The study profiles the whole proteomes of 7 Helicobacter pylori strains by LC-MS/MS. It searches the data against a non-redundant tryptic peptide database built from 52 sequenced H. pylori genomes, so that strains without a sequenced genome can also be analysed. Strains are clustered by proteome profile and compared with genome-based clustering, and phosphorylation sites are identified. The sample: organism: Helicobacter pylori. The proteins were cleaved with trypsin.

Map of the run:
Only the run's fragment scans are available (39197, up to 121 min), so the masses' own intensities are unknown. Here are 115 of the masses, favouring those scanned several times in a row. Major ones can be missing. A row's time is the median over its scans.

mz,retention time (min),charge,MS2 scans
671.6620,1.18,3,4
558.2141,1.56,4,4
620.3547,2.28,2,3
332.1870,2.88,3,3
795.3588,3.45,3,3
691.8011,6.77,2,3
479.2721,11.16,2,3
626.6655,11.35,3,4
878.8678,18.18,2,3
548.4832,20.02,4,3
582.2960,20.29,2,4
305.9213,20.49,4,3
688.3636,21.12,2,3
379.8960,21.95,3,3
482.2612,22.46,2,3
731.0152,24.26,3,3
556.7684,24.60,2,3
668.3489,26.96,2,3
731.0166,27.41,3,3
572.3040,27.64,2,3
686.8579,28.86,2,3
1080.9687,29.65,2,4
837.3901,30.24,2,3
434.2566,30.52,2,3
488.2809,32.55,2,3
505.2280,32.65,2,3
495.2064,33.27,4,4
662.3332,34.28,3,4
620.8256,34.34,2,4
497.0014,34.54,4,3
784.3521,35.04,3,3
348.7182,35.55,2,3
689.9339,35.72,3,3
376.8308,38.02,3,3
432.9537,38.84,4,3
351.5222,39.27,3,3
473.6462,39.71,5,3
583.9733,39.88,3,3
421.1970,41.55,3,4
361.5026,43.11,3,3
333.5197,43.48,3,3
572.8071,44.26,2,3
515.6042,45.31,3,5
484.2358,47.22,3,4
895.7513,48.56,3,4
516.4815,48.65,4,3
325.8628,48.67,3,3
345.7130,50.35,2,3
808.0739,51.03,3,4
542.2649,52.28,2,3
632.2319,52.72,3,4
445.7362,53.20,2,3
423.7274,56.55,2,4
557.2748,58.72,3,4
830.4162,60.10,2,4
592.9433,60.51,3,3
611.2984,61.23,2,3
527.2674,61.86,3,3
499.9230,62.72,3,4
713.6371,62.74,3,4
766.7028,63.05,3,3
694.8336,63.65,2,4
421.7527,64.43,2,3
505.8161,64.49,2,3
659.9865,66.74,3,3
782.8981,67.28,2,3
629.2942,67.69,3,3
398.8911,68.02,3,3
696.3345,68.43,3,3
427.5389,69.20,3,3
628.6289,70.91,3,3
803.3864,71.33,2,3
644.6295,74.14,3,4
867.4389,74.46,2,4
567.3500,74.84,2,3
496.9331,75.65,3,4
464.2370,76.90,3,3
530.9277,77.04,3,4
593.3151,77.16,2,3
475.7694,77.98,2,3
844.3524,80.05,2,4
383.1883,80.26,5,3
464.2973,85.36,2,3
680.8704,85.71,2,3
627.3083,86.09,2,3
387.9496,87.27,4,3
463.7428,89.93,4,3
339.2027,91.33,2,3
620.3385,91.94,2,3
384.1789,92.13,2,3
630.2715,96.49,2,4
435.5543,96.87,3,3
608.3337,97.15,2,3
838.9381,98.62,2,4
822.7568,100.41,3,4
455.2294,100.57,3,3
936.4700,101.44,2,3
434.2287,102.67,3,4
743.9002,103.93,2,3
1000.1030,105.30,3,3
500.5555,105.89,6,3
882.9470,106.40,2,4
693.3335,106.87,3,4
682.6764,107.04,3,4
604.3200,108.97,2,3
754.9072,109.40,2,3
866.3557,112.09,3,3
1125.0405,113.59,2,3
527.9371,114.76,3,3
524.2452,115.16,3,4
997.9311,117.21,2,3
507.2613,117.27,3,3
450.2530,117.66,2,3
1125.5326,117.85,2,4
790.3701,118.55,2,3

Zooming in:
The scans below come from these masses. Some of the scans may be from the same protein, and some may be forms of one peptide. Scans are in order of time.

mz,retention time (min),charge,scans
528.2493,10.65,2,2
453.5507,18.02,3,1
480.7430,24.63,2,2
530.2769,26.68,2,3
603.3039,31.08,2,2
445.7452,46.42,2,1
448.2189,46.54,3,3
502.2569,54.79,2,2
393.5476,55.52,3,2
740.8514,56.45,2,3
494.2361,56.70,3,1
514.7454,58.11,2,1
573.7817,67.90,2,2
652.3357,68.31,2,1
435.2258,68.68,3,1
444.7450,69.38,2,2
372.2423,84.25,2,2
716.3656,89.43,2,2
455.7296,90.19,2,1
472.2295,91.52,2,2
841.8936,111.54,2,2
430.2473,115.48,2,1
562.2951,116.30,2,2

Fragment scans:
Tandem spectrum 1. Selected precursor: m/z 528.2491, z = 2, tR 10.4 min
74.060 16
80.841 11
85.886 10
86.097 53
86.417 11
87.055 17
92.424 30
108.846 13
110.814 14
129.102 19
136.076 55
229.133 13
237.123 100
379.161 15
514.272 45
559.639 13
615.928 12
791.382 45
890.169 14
What each peak is: 514.272 y4 | 791.382 y6 | 379.161 b3 | 74.060 a1 | 237.123 a2 | 87.055 immonium N | 136.076 immonium Y
First choice: TYNYPQNR (fairly confident)
Protein: Peptide chain release factor 1 (prfA, P55998)

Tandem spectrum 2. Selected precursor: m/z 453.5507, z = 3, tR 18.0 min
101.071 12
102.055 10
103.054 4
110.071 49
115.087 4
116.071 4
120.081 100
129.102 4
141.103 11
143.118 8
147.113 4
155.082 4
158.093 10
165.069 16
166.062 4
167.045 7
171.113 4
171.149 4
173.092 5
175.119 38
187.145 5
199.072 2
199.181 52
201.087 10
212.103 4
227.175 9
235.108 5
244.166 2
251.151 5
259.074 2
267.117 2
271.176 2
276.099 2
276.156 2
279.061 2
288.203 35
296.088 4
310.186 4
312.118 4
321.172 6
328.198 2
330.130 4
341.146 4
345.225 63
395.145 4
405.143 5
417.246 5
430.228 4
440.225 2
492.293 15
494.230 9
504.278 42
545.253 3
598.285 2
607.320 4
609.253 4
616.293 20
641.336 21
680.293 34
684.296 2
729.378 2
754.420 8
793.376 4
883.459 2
What each peak is: 175.119 y1 | 288.203 y2 | 417.246 y3 | 504.278 y4 | 641.336 y5 | 321.172 y5++ | 754.420 y6 | 883.459 y7 | 276.099 b2 | 405.143 b3 | 158.093 y1-NH3 | 271.176 y2-NH3 | 212.103 b2-CH4SO | 259.074 b2-NH3 | 341.146 b3-CH4SO | 312.118 internal-EAE-H2O | 330.130 internal-EAE | 101.071 immonium Q | 102.055 immonium E | 110.071 immonium H
First choice: M[Oxidation]QEAEIHSEIR (confident)
Protein: Uncharacterized protein (F7218_05550, A0A7K1P1F8)

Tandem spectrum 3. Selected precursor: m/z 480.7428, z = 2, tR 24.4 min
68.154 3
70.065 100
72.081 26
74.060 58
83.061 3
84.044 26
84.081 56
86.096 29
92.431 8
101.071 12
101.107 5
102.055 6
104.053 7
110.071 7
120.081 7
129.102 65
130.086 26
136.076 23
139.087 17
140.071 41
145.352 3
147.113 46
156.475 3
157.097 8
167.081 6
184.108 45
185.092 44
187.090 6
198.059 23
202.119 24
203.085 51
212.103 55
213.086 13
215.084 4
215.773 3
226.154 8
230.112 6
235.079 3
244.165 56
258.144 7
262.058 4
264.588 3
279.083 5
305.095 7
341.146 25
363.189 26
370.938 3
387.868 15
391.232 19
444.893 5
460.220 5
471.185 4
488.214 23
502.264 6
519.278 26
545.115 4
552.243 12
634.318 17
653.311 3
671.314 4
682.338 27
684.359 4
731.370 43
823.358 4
What each peak is: 147.113 y1 | 244.165 y2 | 391.232 y3 | 634.318 y5 | 731.370 y6 | 230.112 b2 | 129.102 y1-H2O | 130.086 y1-NH3 | 226.154 y2-H2O | 502.264 y4-H2O | 212.103 b2-H2O | 213.086 b2-NH3 | 552.243 b5-H2O | 101.071 a1 | 202.119 a2 | 341.146 internal-PNE | 488.214 internal-PNEF | 70.065 immonium P | 74.060 immonium T | 84.044 immonium E-H2O | 84.081 immonium K-NH3 | 101.107 immonium K | 102.055 immonium E | 120.081 immonium F
First choice: QTPNEFPK (confident)
Protein: a variant or close relative of Protein-export membrane protein SecG (AA973_05685, A0A1A9H9M8)

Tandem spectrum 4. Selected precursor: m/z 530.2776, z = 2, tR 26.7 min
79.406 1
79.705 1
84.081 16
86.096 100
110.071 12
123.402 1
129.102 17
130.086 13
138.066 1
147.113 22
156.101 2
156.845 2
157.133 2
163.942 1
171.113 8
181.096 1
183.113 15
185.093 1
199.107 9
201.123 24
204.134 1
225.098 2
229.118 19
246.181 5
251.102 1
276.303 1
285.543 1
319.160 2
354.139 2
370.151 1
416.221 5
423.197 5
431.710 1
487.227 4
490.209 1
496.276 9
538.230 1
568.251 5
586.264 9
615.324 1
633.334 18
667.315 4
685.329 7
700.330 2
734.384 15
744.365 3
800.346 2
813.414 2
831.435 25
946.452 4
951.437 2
What each peak is: 147.113 y1 | 246.181 y2 | 496.276 y4 | 633.334 y5 | 734.384 y6 | 831.435 y7 | 416.221 y7++ | 229.118 b2 | 129.102 y1-H2O | 130.086 y1-NH3 | 615.324 y5-H2O | 201.123 a2 | 171.113 internal-PT-CO | 181.096 internal-PT-H2O | 199.107 internal-PT | 225.098 internal-HS | 251.102 internal-SY | 423.197 internal-PTHS | 487.227 internal-HSYV | 586.264 internal-PTHSY | 685.329 internal-PTHSYV | 84.081 immonium K-NH3 | 86.096 immonium L/I | 110.071 immonium H
First choice: IDPTHSYVK (confident)
Protein: Inorganic pyrophosphatase (ppa, P56153)

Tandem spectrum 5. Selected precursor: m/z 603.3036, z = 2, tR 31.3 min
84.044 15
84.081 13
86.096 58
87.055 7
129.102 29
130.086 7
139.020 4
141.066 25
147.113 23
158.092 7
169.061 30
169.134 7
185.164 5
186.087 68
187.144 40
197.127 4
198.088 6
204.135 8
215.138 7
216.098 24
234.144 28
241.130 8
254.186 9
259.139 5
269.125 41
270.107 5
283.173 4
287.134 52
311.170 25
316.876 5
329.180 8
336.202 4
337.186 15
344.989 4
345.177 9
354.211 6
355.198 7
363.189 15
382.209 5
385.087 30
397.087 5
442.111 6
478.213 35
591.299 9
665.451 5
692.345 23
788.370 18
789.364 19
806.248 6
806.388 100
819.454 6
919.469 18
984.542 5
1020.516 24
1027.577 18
What each peak is: 147.113 y1 | 234.144 y2 | 363.189 y3 | 478.213 y4 | 591.299 y5 | 692.345 y6 | 806.388 y7 | 919.469 y8 | 1020.516 y9 | 186.087 b2 | 287.134 b3 | 129.102 y1-H2O | 130.086 y1-NH3 | 345.177 y3-H2O | 788.370 y7-H2O | 789.364 y7-NH3 | 169.061 b2-NH3 | 269.125 b3-H2O | 270.107 b3-NH3 | 382.209 b4-H2O | 158.092 a2 | 259.139 a3 | 187.144 internal-TI-CO | 197.127 internal-TI-H2O | 198.088 internal-NT-H2O | 215.138 internal-TI | 216.098 internal-NT | 311.170 internal-NTI-H2O | 329.180 internal-NTI | 84.044 immonium E-H2O | 84.081 immonium K-NH3 | 86.096 immonium L/I | 87.055 immonium N
First choice: ANTINTIDESK (confident)
Protein: Flagellar biosynthesis protein FlaG (B0X69_05800, A0A0K9MXI0)

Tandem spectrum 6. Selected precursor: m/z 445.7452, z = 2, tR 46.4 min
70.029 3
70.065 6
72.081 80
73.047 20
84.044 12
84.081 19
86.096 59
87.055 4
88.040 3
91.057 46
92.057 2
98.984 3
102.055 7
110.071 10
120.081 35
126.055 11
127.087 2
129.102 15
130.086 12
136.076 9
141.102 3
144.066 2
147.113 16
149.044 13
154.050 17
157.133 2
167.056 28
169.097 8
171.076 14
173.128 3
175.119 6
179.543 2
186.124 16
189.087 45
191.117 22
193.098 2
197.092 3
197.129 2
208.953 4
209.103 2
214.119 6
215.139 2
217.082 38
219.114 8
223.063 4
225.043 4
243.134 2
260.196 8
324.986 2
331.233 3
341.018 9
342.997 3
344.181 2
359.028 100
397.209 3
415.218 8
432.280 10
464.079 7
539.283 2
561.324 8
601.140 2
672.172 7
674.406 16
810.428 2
What each peak is: 147.113 y1 | 260.196 y2 | 331.233 y3 | 432.280 y4 | 561.324 y5 | 674.406 y6 | 217.082 b2 | 129.102 y1-H2O | 130.086 y1-NH3 | 189.087 a2 | 344.181 internal-LET | 415.218 internal-LETA | 84.044 immonium E-H2O | 84.081 immonium K-NH3 | 86.096 immonium L/I | 102.055 immonium E
First choice: SELETAIK (fairly confident)
Protein: a variant or close relative of Peptide chain release factor 1 (prfA, P55998)

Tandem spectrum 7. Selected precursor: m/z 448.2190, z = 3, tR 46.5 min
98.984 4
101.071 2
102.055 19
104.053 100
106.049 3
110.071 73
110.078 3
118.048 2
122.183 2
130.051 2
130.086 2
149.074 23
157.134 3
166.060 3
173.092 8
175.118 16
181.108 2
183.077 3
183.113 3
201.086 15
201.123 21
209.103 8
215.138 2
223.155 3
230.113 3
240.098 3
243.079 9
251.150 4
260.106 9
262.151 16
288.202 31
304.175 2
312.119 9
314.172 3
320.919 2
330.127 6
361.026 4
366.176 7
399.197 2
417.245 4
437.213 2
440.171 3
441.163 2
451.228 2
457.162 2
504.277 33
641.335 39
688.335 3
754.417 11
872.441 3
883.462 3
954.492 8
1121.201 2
Compared with scan 2, the neutral mass is about 16.00 Da lighter. Shared peaks include that scan's y1, y2, y3, y4, y5, y6 and y7. Shifted by that mass: scan 2's b2 to 260.106.
What each peak is: 175.118 y1 | 288.202 y2 | 417.245 y3 | 504.277 y4 | 641.335 y5 | 754.417 y6 | 883.462 y7 | 954.492 y8 | 260.106 b2 | 243.079 b2-NH3 | 173.092 internal-EA-CO | 183.077 internal-EA-H2O | 201.086 internal-EA | 223.155 internal-IH-CO | 251.150 internal-IH | 312.119 internal-EAE-H2O | 314.172 internal-AEI | 330.127 internal-EAE | 451.228 internal-AEIH | 101.071 immonium Q | 102.055 immonium E | 104.053 immonium M | 110.071 immonium H
First choice: MQEAEIHSEIR (confident)
Protein: Uncharacterized protein (F7218_05550, A0A7K1P1F8)

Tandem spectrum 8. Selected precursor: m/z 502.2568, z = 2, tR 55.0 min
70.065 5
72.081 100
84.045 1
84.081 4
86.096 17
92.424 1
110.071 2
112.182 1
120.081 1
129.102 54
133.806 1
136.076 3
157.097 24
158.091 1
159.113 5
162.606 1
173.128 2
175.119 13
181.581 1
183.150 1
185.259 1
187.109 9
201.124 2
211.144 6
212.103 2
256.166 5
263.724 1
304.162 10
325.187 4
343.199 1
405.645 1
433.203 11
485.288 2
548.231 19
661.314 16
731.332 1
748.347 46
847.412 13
What each peak is: 175.119 y1 | 304.162 y2 | 433.203 y3 | 548.231 y4 | 661.314 y5 | 748.347 y6 | 847.412 y7 | 157.097 b2 | 256.166 b3 | 343.199 b4 | 158.091 y1-NH3 | 325.187 b4-H2O | 129.102 a2 | 159.113 internal-VS-CO | 173.128 internal-SI-CO | 187.109 internal-VS | 201.124 internal-SI | 72.081 immonium V | 84.045 immonium E-H2O | 86.096 immonium L/I
First choice: GVVSIDEER (confident)
Protein: Glyceraldehyde-3-phosphate dehydrogenase (AA973_06115, A0A1A9HC52)

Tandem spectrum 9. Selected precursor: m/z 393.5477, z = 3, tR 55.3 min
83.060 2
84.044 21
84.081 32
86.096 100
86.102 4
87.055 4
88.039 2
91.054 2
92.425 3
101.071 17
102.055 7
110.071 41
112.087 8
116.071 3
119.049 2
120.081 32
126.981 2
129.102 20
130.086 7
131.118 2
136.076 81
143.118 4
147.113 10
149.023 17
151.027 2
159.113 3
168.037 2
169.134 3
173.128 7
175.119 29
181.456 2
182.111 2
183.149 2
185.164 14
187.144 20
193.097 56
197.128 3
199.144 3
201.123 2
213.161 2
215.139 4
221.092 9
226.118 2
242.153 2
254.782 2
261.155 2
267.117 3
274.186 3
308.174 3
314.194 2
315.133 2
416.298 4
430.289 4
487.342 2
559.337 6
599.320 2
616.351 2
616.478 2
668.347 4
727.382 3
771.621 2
What each peak is: -
First choice: none found

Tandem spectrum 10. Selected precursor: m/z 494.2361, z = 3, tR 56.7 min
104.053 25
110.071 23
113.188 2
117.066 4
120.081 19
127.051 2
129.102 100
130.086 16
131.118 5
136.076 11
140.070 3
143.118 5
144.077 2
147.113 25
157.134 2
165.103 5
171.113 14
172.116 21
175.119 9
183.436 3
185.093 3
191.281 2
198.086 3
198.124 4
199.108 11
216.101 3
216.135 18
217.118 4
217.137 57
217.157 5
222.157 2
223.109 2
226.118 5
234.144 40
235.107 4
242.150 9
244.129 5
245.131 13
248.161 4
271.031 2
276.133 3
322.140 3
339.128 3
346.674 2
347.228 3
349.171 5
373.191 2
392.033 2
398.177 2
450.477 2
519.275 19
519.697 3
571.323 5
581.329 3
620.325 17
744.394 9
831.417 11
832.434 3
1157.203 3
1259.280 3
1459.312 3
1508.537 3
What each peak is: 147.113 y1 | 234.144 y2 | 349.171 y3 | 519.275 y5 | 620.325 y6 | 245.131 b2 | 373.191 b3 | 129.102 y1-H2O | 130.086 y1-NH3 | 216.135 y2-H2O | 217.118 y2-NH3 | 217.137 a2 | 143.118 internal-GL-CO | 171.113 internal-GL | 242.150 internal-LQ | 104.053 immonium M
First choice: MLQTGDNTTGLDSK (confident)
Protein: Uncharacterized protein (F7218_05550, A0A7K1P1F8)

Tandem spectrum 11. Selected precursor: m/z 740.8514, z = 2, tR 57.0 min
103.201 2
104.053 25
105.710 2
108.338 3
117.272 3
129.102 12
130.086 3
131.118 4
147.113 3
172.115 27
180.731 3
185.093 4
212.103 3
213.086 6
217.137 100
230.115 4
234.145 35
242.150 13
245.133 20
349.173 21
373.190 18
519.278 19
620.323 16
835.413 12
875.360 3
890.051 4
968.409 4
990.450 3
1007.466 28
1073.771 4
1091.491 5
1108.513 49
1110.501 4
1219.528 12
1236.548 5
Same neutral mass as scan 10, in a different charge state and at about the same time. Recurring here: scan 10's b2, b3, y1, y2, y3, y5 and y6.
What each peak is: 147.113 y1 | 234.145 y2 | 349.173 y3 | 519.278 y5 | 620.323 y6 | 835.413 y8 | 1007.466 y10 | 1108.513 y11 | 245.133 b2 | 373.190 b3 | 129.102 y1-H2O | 130.086 y1-NH3 | 1091.491 y11-NH3 | 217.137 a2 | 212.103 internal-QT-H2O | 230.115 internal-QT | 242.150 internal-LQ | 104.053 immonium M
First choice: MLQTGDNTTGLDSK (confident)
Protein: Uncharacterized protein (F7218_05550, A0A7K1P1F8)

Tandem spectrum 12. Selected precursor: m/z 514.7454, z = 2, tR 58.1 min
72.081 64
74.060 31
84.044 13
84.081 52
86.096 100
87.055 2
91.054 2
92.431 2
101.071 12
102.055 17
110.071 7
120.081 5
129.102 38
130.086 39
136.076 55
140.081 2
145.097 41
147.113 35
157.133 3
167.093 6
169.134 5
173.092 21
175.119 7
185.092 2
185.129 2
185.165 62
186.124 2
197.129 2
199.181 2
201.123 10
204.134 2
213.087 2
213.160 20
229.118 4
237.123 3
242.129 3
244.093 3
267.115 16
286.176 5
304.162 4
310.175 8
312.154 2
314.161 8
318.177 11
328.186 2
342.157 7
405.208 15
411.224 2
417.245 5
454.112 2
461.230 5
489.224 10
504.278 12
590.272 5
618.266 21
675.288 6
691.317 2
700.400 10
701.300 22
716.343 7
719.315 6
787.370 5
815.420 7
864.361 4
What each peak is: 147.113 y1 | 310.175 y2 | 411.224 y3 | 342.157 b2 | 489.224 b3 | 618.266 b4 | 719.315 b5 | 129.102 y1-H2O | 130.086 y1-NH3 | 701.300 b5-H2O | 864.361 b6-H2O | 167.093 a1 | 314.161 a2 | 461.230 a3 | 590.272 a4 | 691.317 a5 | 74.060 immonium T | 84.044 immonium E-H2O | 84.081 immonium K-NH3 | 102.055 immonium E | 110.071 immonium H | 120.081 immonium F | 136.076 immonium Y
First choice: H[Carbamidomethyl]FFETYK (doubtful); else [Carbamidomethyl]-HFFETYK (doubtful)
Protein: Inorganic pyrophosphatase (ppa, P56153), if the peptide is right

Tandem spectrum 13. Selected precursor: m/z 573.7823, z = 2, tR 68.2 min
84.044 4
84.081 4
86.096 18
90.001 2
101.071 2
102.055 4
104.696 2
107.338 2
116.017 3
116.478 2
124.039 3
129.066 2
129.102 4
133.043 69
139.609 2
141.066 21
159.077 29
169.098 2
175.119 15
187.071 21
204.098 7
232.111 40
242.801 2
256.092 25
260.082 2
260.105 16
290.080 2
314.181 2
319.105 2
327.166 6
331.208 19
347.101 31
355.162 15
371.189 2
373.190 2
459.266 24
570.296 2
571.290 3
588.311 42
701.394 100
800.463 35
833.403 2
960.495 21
What each peak is: 175.119 y1 | 331.208 y3 | 459.266 y4 | 588.311 y5 | 701.394 y6 | 800.463 y7 | 960.495 y8 | 187.071 b2 | 347.101 b3 | 314.181 y3-NH3 | 570.296 y5-H2O | 159.077 a2 | 319.105 a3 | 232.111 internal-C[Carbamidomethyl]V-CO | 260.105 internal-C[Carbamidomethyl]V | 290.080 internal-EC[Carbamidomethyl] | 373.190 internal-C[Carbamidomethyl]VL | 84.044 immonium E-H2O | 86.096 immonium L/I | 101.071 immonium Q | 102.055 immonium E | 133.043 immonium C(cam)
First choice: GEC[Carbamidomethyl]VLEQGVR (confident)
Protein: Bifunctional protein GlmU (glmU, A0A7K1P3M2)

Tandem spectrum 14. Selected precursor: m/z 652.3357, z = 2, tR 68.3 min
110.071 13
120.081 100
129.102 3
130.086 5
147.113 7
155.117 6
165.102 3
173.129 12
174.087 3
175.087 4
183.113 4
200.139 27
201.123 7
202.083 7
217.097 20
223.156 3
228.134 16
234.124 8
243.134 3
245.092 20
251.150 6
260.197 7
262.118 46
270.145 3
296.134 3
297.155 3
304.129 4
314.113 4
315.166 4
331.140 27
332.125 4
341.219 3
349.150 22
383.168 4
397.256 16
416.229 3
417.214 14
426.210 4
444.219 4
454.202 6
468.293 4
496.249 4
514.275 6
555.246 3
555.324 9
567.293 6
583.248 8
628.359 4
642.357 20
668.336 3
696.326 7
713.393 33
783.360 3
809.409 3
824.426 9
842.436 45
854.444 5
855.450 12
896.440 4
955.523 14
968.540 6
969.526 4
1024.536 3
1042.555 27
What each peak is: 147.113 y1 | 260.197 y2 | 397.256 y3 | 468.293 y4 | 555.324 y5 | 642.357 y6 | 713.393 y7 | 842.436 y8 | 955.523 y9 | 1042.555 y10 | 262.118 b2 | 349.150 b3 | 129.102 y1-H2O | 130.086 y1-NH3 | 824.426 y8-H2O | 1024.536 y10-H2O | 245.092 b2-NH3 | 331.140 b3-H2O | 332.125 b3-NH3 | 444.219 b4-H2O | 234.124 a2 | 173.129 internal-SL-CO | 174.087 internal-NS-CO | 183.113 internal-SL-H2O | 201.123 internal-SL | 202.083 internal-NS | 223.156 internal-HL-CO | 243.134 internal-LE | 251.150 internal-HL | 296.134 internal-SAH | 297.155 internal-NSL-H2O | 315.166 internal-NSL | 383.168 internal-SSAH | 110.071 immonium H | 120.081 immonium F
First choice: FNSLEASSAHLK (confident)
Protein: Glyceraldehyde-3-phosphate dehydrogenase (AA973_06115, A0A1A9HC52)

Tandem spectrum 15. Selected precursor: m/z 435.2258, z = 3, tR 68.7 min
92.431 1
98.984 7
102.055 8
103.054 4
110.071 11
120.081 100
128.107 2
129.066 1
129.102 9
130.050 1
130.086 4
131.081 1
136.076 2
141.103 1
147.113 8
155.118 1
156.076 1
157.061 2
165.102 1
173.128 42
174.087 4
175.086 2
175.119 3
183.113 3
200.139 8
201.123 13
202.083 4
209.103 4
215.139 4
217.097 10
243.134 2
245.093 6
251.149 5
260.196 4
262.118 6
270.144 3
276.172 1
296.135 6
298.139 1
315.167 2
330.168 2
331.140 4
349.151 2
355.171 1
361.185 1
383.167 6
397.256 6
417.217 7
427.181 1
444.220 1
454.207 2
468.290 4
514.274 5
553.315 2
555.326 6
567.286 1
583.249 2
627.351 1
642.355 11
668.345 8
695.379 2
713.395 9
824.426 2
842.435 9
Same neutral mass as scan 14, at another charge and at about the same time. Shared peaks include scan 14's y1, y2, y3, y4, y5, y6, y7 and y8.
What each peak is: 147.113 y1 | 260.196 y2 | 397.256 y3 | 468.290 y4 | 555.326 y5 | 642.355 y6 | 713.395 y7 | 842.435 y8 | 262.118 b2 | 349.151 b3 | 129.102 y1-H2O | 130.086 y1-NH3 | 695.379 y7-H2O | 824.426 y8-H2O | 245.093 b2-NH3 | 331.140 b3-H2O | 444.220 b4-H2O | 173.128 internal-SL-CO | 174.087 internal-NS-CO | 183.113 internal-SL-H2O | 201.123 internal-SL | 202.083 internal-NS | 209.103 internal-AH | 215.139 internal-LE-CO | 243.134 internal-LE | 251.149 internal-HL | 296.135 internal-SAH | 315.167 internal-NSL | 330.168 internal-SLE | 383.167 internal-SSAH | 102.055 immonium E | 110.071 immonium H | 120.081 immonium F
First choice: FNSLEASSAHLK (confident)
Protein: Glyceraldehyde-3-phosphate dehydrogenase (AA973_06115, A0A1A9HC52)

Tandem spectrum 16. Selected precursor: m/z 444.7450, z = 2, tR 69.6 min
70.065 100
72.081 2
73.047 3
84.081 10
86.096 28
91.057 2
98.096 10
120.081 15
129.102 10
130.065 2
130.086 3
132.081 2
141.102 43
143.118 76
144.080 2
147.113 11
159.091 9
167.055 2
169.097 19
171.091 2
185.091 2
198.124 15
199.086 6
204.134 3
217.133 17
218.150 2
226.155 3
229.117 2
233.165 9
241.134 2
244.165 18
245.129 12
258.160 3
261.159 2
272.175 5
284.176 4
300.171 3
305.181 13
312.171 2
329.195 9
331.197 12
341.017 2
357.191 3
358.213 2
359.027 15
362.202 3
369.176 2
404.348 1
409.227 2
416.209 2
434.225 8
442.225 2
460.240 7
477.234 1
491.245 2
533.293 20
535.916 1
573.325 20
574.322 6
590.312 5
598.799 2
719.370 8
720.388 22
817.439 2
What each peak is: 147.113 y1 | 244.165 y2 | 331.197 y3 | 460.240 y4 | 573.325 y5 | 720.388 y6 | 817.439 y7 | 409.227 y7++ | 169.097 b2 | 129.102 y1-H2O | 130.086 y1-NH3 | 226.155 y2-H2O | 442.225 y4-H2O | 141.102 a2 | 185.091 internal-SP | 217.133 internal-PF-CO | 233.165 internal-FI-CO | 245.129 internal-PF | 261.159 internal-FI | 358.213 internal-PFI | 477.234 internal-FIES | 70.065 immonium P | 84.081 immonium K-NH3 | 86.096 immonium L/I | 120.081 immonium F
First choice: APFIESPK (confident)
Protein: Protein-export membrane protein SecG (AA973_05685, A0A1A9H9M8)

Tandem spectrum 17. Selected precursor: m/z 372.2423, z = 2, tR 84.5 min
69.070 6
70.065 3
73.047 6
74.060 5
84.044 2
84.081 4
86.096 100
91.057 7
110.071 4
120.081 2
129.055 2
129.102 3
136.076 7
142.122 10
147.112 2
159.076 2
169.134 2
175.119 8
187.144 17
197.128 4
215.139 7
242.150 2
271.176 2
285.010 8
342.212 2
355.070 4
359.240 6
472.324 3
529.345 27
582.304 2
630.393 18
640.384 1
What each peak is: 175.119 y1 | 359.240 y3 | 472.324 y4 | 529.345 y5 | 630.393 y6 | 215.139 b2 | 271.176 y2-NH3 | 342.212 y3-NH3 | 197.128 b2-H2O | 187.144 a2 | 159.076 internal-TG | 242.150 internal-GLA | 74.060 immonium T | 86.096 immonium L/I
First choice: ITGLAIR (confident)
Protein: Glyceraldehyde-3-phosphate dehydrogenase (AA973_06115, A0A1A9HC52)

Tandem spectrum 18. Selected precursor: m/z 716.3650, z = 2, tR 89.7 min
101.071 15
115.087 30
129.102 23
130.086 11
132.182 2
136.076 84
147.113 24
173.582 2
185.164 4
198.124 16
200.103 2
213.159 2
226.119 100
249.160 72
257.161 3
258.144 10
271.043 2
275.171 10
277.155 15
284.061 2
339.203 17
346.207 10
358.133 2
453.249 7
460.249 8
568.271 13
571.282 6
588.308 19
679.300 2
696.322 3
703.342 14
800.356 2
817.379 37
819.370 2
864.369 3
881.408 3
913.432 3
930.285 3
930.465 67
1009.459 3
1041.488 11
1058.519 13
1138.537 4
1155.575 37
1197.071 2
What each peak is: 147.113 y1 | 275.171 y2 | 346.207 y3 | 460.249 y4 | 588.308 y5 | 703.342 y6 | 817.379 y7 | 930.465 y8 | 1058.519 y9 | 1155.575 y10 | 277.155 b2 | 129.102 y1-H2O | 130.086 y1-NH3 | 257.161 y2-H2O | 258.144 y2-NH3 | 571.282 y5-NH3 | 800.356 y7-NH3 | 913.432 y8-NH3 | 1041.488 y9-NH3 | 1138.537 y10-NH3 | 249.160 a2 | 198.124 internal-PQ-CO | 200.103 internal-AQ | 226.119 internal-PQ | 339.203 internal-LPQ | 358.133 internal-NDQ | 568.271 internal-PQLND | 101.071 immonium Q | 136.076 immonium Y
First choice: YLPQLNDQNAQK (confident)
Protein: Bifunctional protein GlmU (glmU, A0A7K1P3M2)

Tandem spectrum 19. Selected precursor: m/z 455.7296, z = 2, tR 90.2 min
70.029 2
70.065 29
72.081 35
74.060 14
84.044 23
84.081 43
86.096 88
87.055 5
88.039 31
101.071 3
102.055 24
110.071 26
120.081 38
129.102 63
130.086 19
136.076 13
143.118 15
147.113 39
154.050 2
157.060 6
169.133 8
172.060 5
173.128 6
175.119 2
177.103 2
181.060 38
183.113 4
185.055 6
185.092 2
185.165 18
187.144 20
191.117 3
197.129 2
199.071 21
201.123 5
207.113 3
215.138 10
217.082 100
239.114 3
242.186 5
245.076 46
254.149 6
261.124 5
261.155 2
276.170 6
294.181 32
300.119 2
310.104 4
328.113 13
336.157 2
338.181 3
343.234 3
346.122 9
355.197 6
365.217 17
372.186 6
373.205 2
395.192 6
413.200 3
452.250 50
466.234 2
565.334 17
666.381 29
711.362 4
What each peak is: 147.113 y1 | 294.181 y2 | 365.217 y3 | 452.250 y4 | 565.334 y5 | 666.381 y6 | 245.076 b2 | 346.122 b3 | 129.102 y1-H2O | 130.086 y1-NH3 | 276.170 y2-H2O | 328.113 b3-H2O | 88.039 a1 | 217.082 a2 | 173.128 internal-IS-CO | 183.113 internal-IS-H2O | 187.144 internal-TI-CO | 197.129 internal-TI-H2O | 201.123 internal-IS | 215.138 internal-TI | 373.205 internal-TISA | 74.060 immonium T | 84.044 immonium E-H2O | 84.081 immonium K-NH3 | 86.096 immonium L/I | 102.055 immonium E | 120.081 immonium F
First choice: DETISAFK (confident)
Protein: DUF3972 domain-containing protein (EGM89_06840, A0AB74KKQ4)

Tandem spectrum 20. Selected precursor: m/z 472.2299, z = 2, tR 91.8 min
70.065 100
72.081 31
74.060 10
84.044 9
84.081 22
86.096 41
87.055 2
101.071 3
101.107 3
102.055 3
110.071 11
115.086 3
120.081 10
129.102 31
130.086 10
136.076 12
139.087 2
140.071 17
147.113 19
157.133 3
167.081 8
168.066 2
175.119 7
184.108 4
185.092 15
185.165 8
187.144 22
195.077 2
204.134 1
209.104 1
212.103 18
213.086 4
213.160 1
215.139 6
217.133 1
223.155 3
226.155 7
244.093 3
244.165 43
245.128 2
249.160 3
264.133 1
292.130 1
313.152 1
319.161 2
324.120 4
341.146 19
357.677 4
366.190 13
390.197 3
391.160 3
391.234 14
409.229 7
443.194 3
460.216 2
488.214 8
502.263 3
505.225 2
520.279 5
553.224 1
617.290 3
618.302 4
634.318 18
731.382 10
Relative to scan 3, the neutral mass is about 17.03 Da lighter. The peaks in common include scan 3's y1, y2, y3 and y5. Shifted by that mass: scan 3's b2 to 213.086.
What each peak is: 147.113 y1 | 244.165 y2 | 391.234 y3 | 520.279 y4 | 634.318 y5 | 366.190 y6++ | 213.086 b2 | 553.224 b5 | 129.102 y1-H2O | 130.086 y1-NH3 | 226.155 y2-H2O | 502.263 y4-H2O | 617.290 y5-NH3 | 357.677 y6-NH3++ | 195.077 b2-H2O | 292.130 b3-H2O | 84.044 a1 | 185.092 a2 | 184.108 internal-PN-CO | 212.103 internal-PN | 217.133 internal-FP-CO | 244.093 internal-NE | 245.128 internal-FP | 313.152 internal-TPN | 341.146 internal-PNE | 391.160 internal-NEF | 488.214 internal-PNEF | 70.065 immonium P | 74.060 immonium T | 84.081 immonium K-NH3 | 87.055 immonium N | 101.071 immonium Q | 101.107 immonium K | 102.055 immonium E | 120.081 immonium F
First choice: [Gln->pyro-Glu]-QTPNEFPK (confident)
Protein: a variant or close relative of Protein-export membrane protein SecG (AA973_05685, A0A1A9H9M8)

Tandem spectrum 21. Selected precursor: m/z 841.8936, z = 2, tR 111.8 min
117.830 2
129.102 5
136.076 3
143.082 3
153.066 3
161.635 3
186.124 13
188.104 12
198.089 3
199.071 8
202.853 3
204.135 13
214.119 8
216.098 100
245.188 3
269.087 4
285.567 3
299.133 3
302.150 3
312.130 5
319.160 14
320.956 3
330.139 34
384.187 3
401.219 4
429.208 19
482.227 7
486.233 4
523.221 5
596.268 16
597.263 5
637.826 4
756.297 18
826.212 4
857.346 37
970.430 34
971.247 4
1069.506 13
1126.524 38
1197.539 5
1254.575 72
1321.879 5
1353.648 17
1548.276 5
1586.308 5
What each peak is: 204.135 y2 | 319.160 y3 | 482.227 y4 | 596.268 y5 | 756.297 y6 | 857.346 y7 | 970.430 y8 | 1069.506 y9 | 1126.524 y10 | 1197.539 y11 | 1254.575 y12 | 1353.648 y13 | 216.098 b2 | 330.139 b3 | 429.208 b4 | 486.233 b5 | 129.102 y1-H2O | 186.124 y2-H2O | 198.089 b2-H2O | 199.071 b2-NH3 | 312.130 b3-H2O | 597.263 b7-NH3 | 188.104 a2 | 302.150 a3 | 214.119 internal-NV | 136.076 immonium Y
First choice: NTNVGAGVITC[Carbamidomethyl]NYDGK (confident)
Protein: Bifunctional protein GlmU (glmU, A0A7K1P3M2)

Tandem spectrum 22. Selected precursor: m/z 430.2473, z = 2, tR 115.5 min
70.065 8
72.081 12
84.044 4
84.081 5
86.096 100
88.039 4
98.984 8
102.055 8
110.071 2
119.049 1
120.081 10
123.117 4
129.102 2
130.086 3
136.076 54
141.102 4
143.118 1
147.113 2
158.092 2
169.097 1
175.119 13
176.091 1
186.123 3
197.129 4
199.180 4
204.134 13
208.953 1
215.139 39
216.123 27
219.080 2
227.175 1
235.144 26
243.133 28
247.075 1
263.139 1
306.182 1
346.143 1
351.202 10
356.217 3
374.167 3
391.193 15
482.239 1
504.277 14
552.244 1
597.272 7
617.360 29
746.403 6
What each peak is: 175.119 y1 | 391.193 y3 | 504.277 y4 | 617.360 y5 | 746.403 y6 | 243.133 b2 | 356.217 b3 | 158.092 y1-NH3 | 374.167 y3-NH3 | 215.139 a2 | 199.180 internal-LL-CO | 227.175 internal-LL | 84.044 immonium E-H2O | 86.096 immonium L/I | 102.055 immonium E
First choice: LELLSER (fairly confident)
Protein: Flagellar biosynthesis protein FlaG (B0X69_05800, A0A0K9MXI0)

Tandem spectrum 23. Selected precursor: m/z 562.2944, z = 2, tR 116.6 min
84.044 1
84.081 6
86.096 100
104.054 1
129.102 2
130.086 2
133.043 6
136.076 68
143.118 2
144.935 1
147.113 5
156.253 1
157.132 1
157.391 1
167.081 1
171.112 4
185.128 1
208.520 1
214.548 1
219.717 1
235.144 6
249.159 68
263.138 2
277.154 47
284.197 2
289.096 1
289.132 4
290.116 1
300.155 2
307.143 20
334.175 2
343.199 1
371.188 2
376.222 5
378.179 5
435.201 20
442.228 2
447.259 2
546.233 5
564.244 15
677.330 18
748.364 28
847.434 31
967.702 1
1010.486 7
What each peak is: 147.113 y1 | 307.143 y2 | 378.179 y3 | 435.201 y4 | 564.244 y5 | 677.330 y6 | 748.364 y7 | 847.434 y8 | 1010.486 y9 | 277.154 b2 | 376.222 b3 | 447.259 b4 | 129.102 y1-H2O | 130.086 y1-NH3 | 289.132 y2-H2O | 290.116 y2-NH3 | 546.233 y5-H2O | 249.159 a2 | 143.118 internal-VA-CO | 157.132 internal-AL-CO | 171.112 internal-VA | 185.128 internal-AL | 235.144 internal-YV-CO | 263.138 internal-YV | 284.197 internal-VAL | 289.096 internal-GAC[Carbamidomethyl] | 300.155 internal-LEG | 334.175 internal-YVA | 84.044 immonium E-H2O | 84.081 immonium K-NH3 | 86.096 immonium L/I | 133.043 immonium C(cam) | 136.076 immonium Y
First choice: IYVALEGAC[Carbamidomethyl]K (confident)
Protein: NifU family protein (AA973_06865, A0A086RRN0)

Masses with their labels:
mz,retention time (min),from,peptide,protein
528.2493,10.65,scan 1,TYNYPQNR,prfA
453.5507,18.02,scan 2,M[Oxidation]QEAEIHSEIR,Uncharacterized protein (A0A7K1P1F8)
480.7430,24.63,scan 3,QTPNEFPK,a variant or close relative of Protein-export membrane protein SecG (A0A1A9H9M8)
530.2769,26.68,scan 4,IDPTHSYVK,ppa
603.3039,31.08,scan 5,ANTINTIDESK,Flagellar biosynthesis protein FlaG (A0A0K9MXI0)
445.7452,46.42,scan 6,SELETAIK,a variant or close relative of prfA
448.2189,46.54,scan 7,MQEAEIHSEIR,Uncharacterized protein (A0A7K1P1F8)
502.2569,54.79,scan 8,GVVSIDEER,Glyceraldehyde-3-phosphate dehydrogenase (A0A1A9HC52)
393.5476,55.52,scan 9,unknown,-
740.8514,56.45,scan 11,MLQTGDNTTGLDSK,Uncharacterized protein (A0A7K1P1F8)
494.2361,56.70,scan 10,MLQTGDNTTGLDSK,Uncharacterized protein (A0A7K1P1F8)
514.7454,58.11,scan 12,H[Carbamidomethyl]FFETYK (only a guess),"ppa, if the peptide is right"
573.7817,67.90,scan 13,GEC[Carbamidomethyl]VLEQGVR,glmU
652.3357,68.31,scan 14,FNSLEASSAHLK,Glyceraldehyde-3-phosphate dehydrogenase (A0A1A9HC52)
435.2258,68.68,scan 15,FNSLEASSAHLK,Glyceraldehyde-3-phosphate dehydrogenase (A0A1A9HC52)
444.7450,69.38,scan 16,APFIESPK,Protein-export membrane protein SecG (A0A1A9H9M8)
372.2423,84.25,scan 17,ITGLAIR,Glyceraldehyde-3-phosphate dehydrogenase (A0A1A9HC52)
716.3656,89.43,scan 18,YLPQLNDQNAQK,glmU
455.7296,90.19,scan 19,DETISAFK,DUF3972 domain-containing protein (A0AB74KKQ4)
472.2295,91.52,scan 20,[Gln->pyro-Glu]-QTPNEFPK,a variant or close relative of Protein-export membrane protein SecG (A0A1A9H9M8)
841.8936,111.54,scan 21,NTNVGAGVITC[Carbamidomethyl]NYDGK,glmU
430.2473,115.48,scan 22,LELLSER,Flagellar biosynthesis protein FlaG (A0A0K9MXI0)
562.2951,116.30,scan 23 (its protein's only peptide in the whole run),IYVALEGAC[Carbamidomethyl]K,NifU family protein (A0A086RRN0) (rests on one peptide)

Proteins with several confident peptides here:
- Scans 1 and 6: 2 peptides of Peptide chain release factor 1 (prfA, P55998) or of its close relatives.
- Scans 2, 7, 10 and 11: 2 peptides of Uncharacterized protein (F7218_05550, A0A7K1P1F8). These scans cover residues 66-76 and 107-120 of its 183 residues.
- Scans 3, 16 and 20: 2 peptides of Protein-export membrane protein SecG (AA973_05685, A0A1A9H9M8) or of its close relatives.
- Scans 5 and 22: 2 peptides of Flagellar biosynthesis protein FlaG (B0X69_05800, A0A0K9MXI0). These scans cover residues 28-38 and 50-56 of its 119 residues.
- Scans 8, 14, 15 and 17: 3 peptides of Glyceraldehyde-3-phosphate dehydrogenase (AA973_06115, A0A1A9HC52). These scans cover residues 100-111, 224-230 and 268-276 of its 330 residues.
- Scans 13, 18 and 21: 3 peptides of Bifunctional protein GlmU (glmU, A0A7K1P3M2). These scans cover residues 181-192, 267-276 and 351-366 of its 433 residues.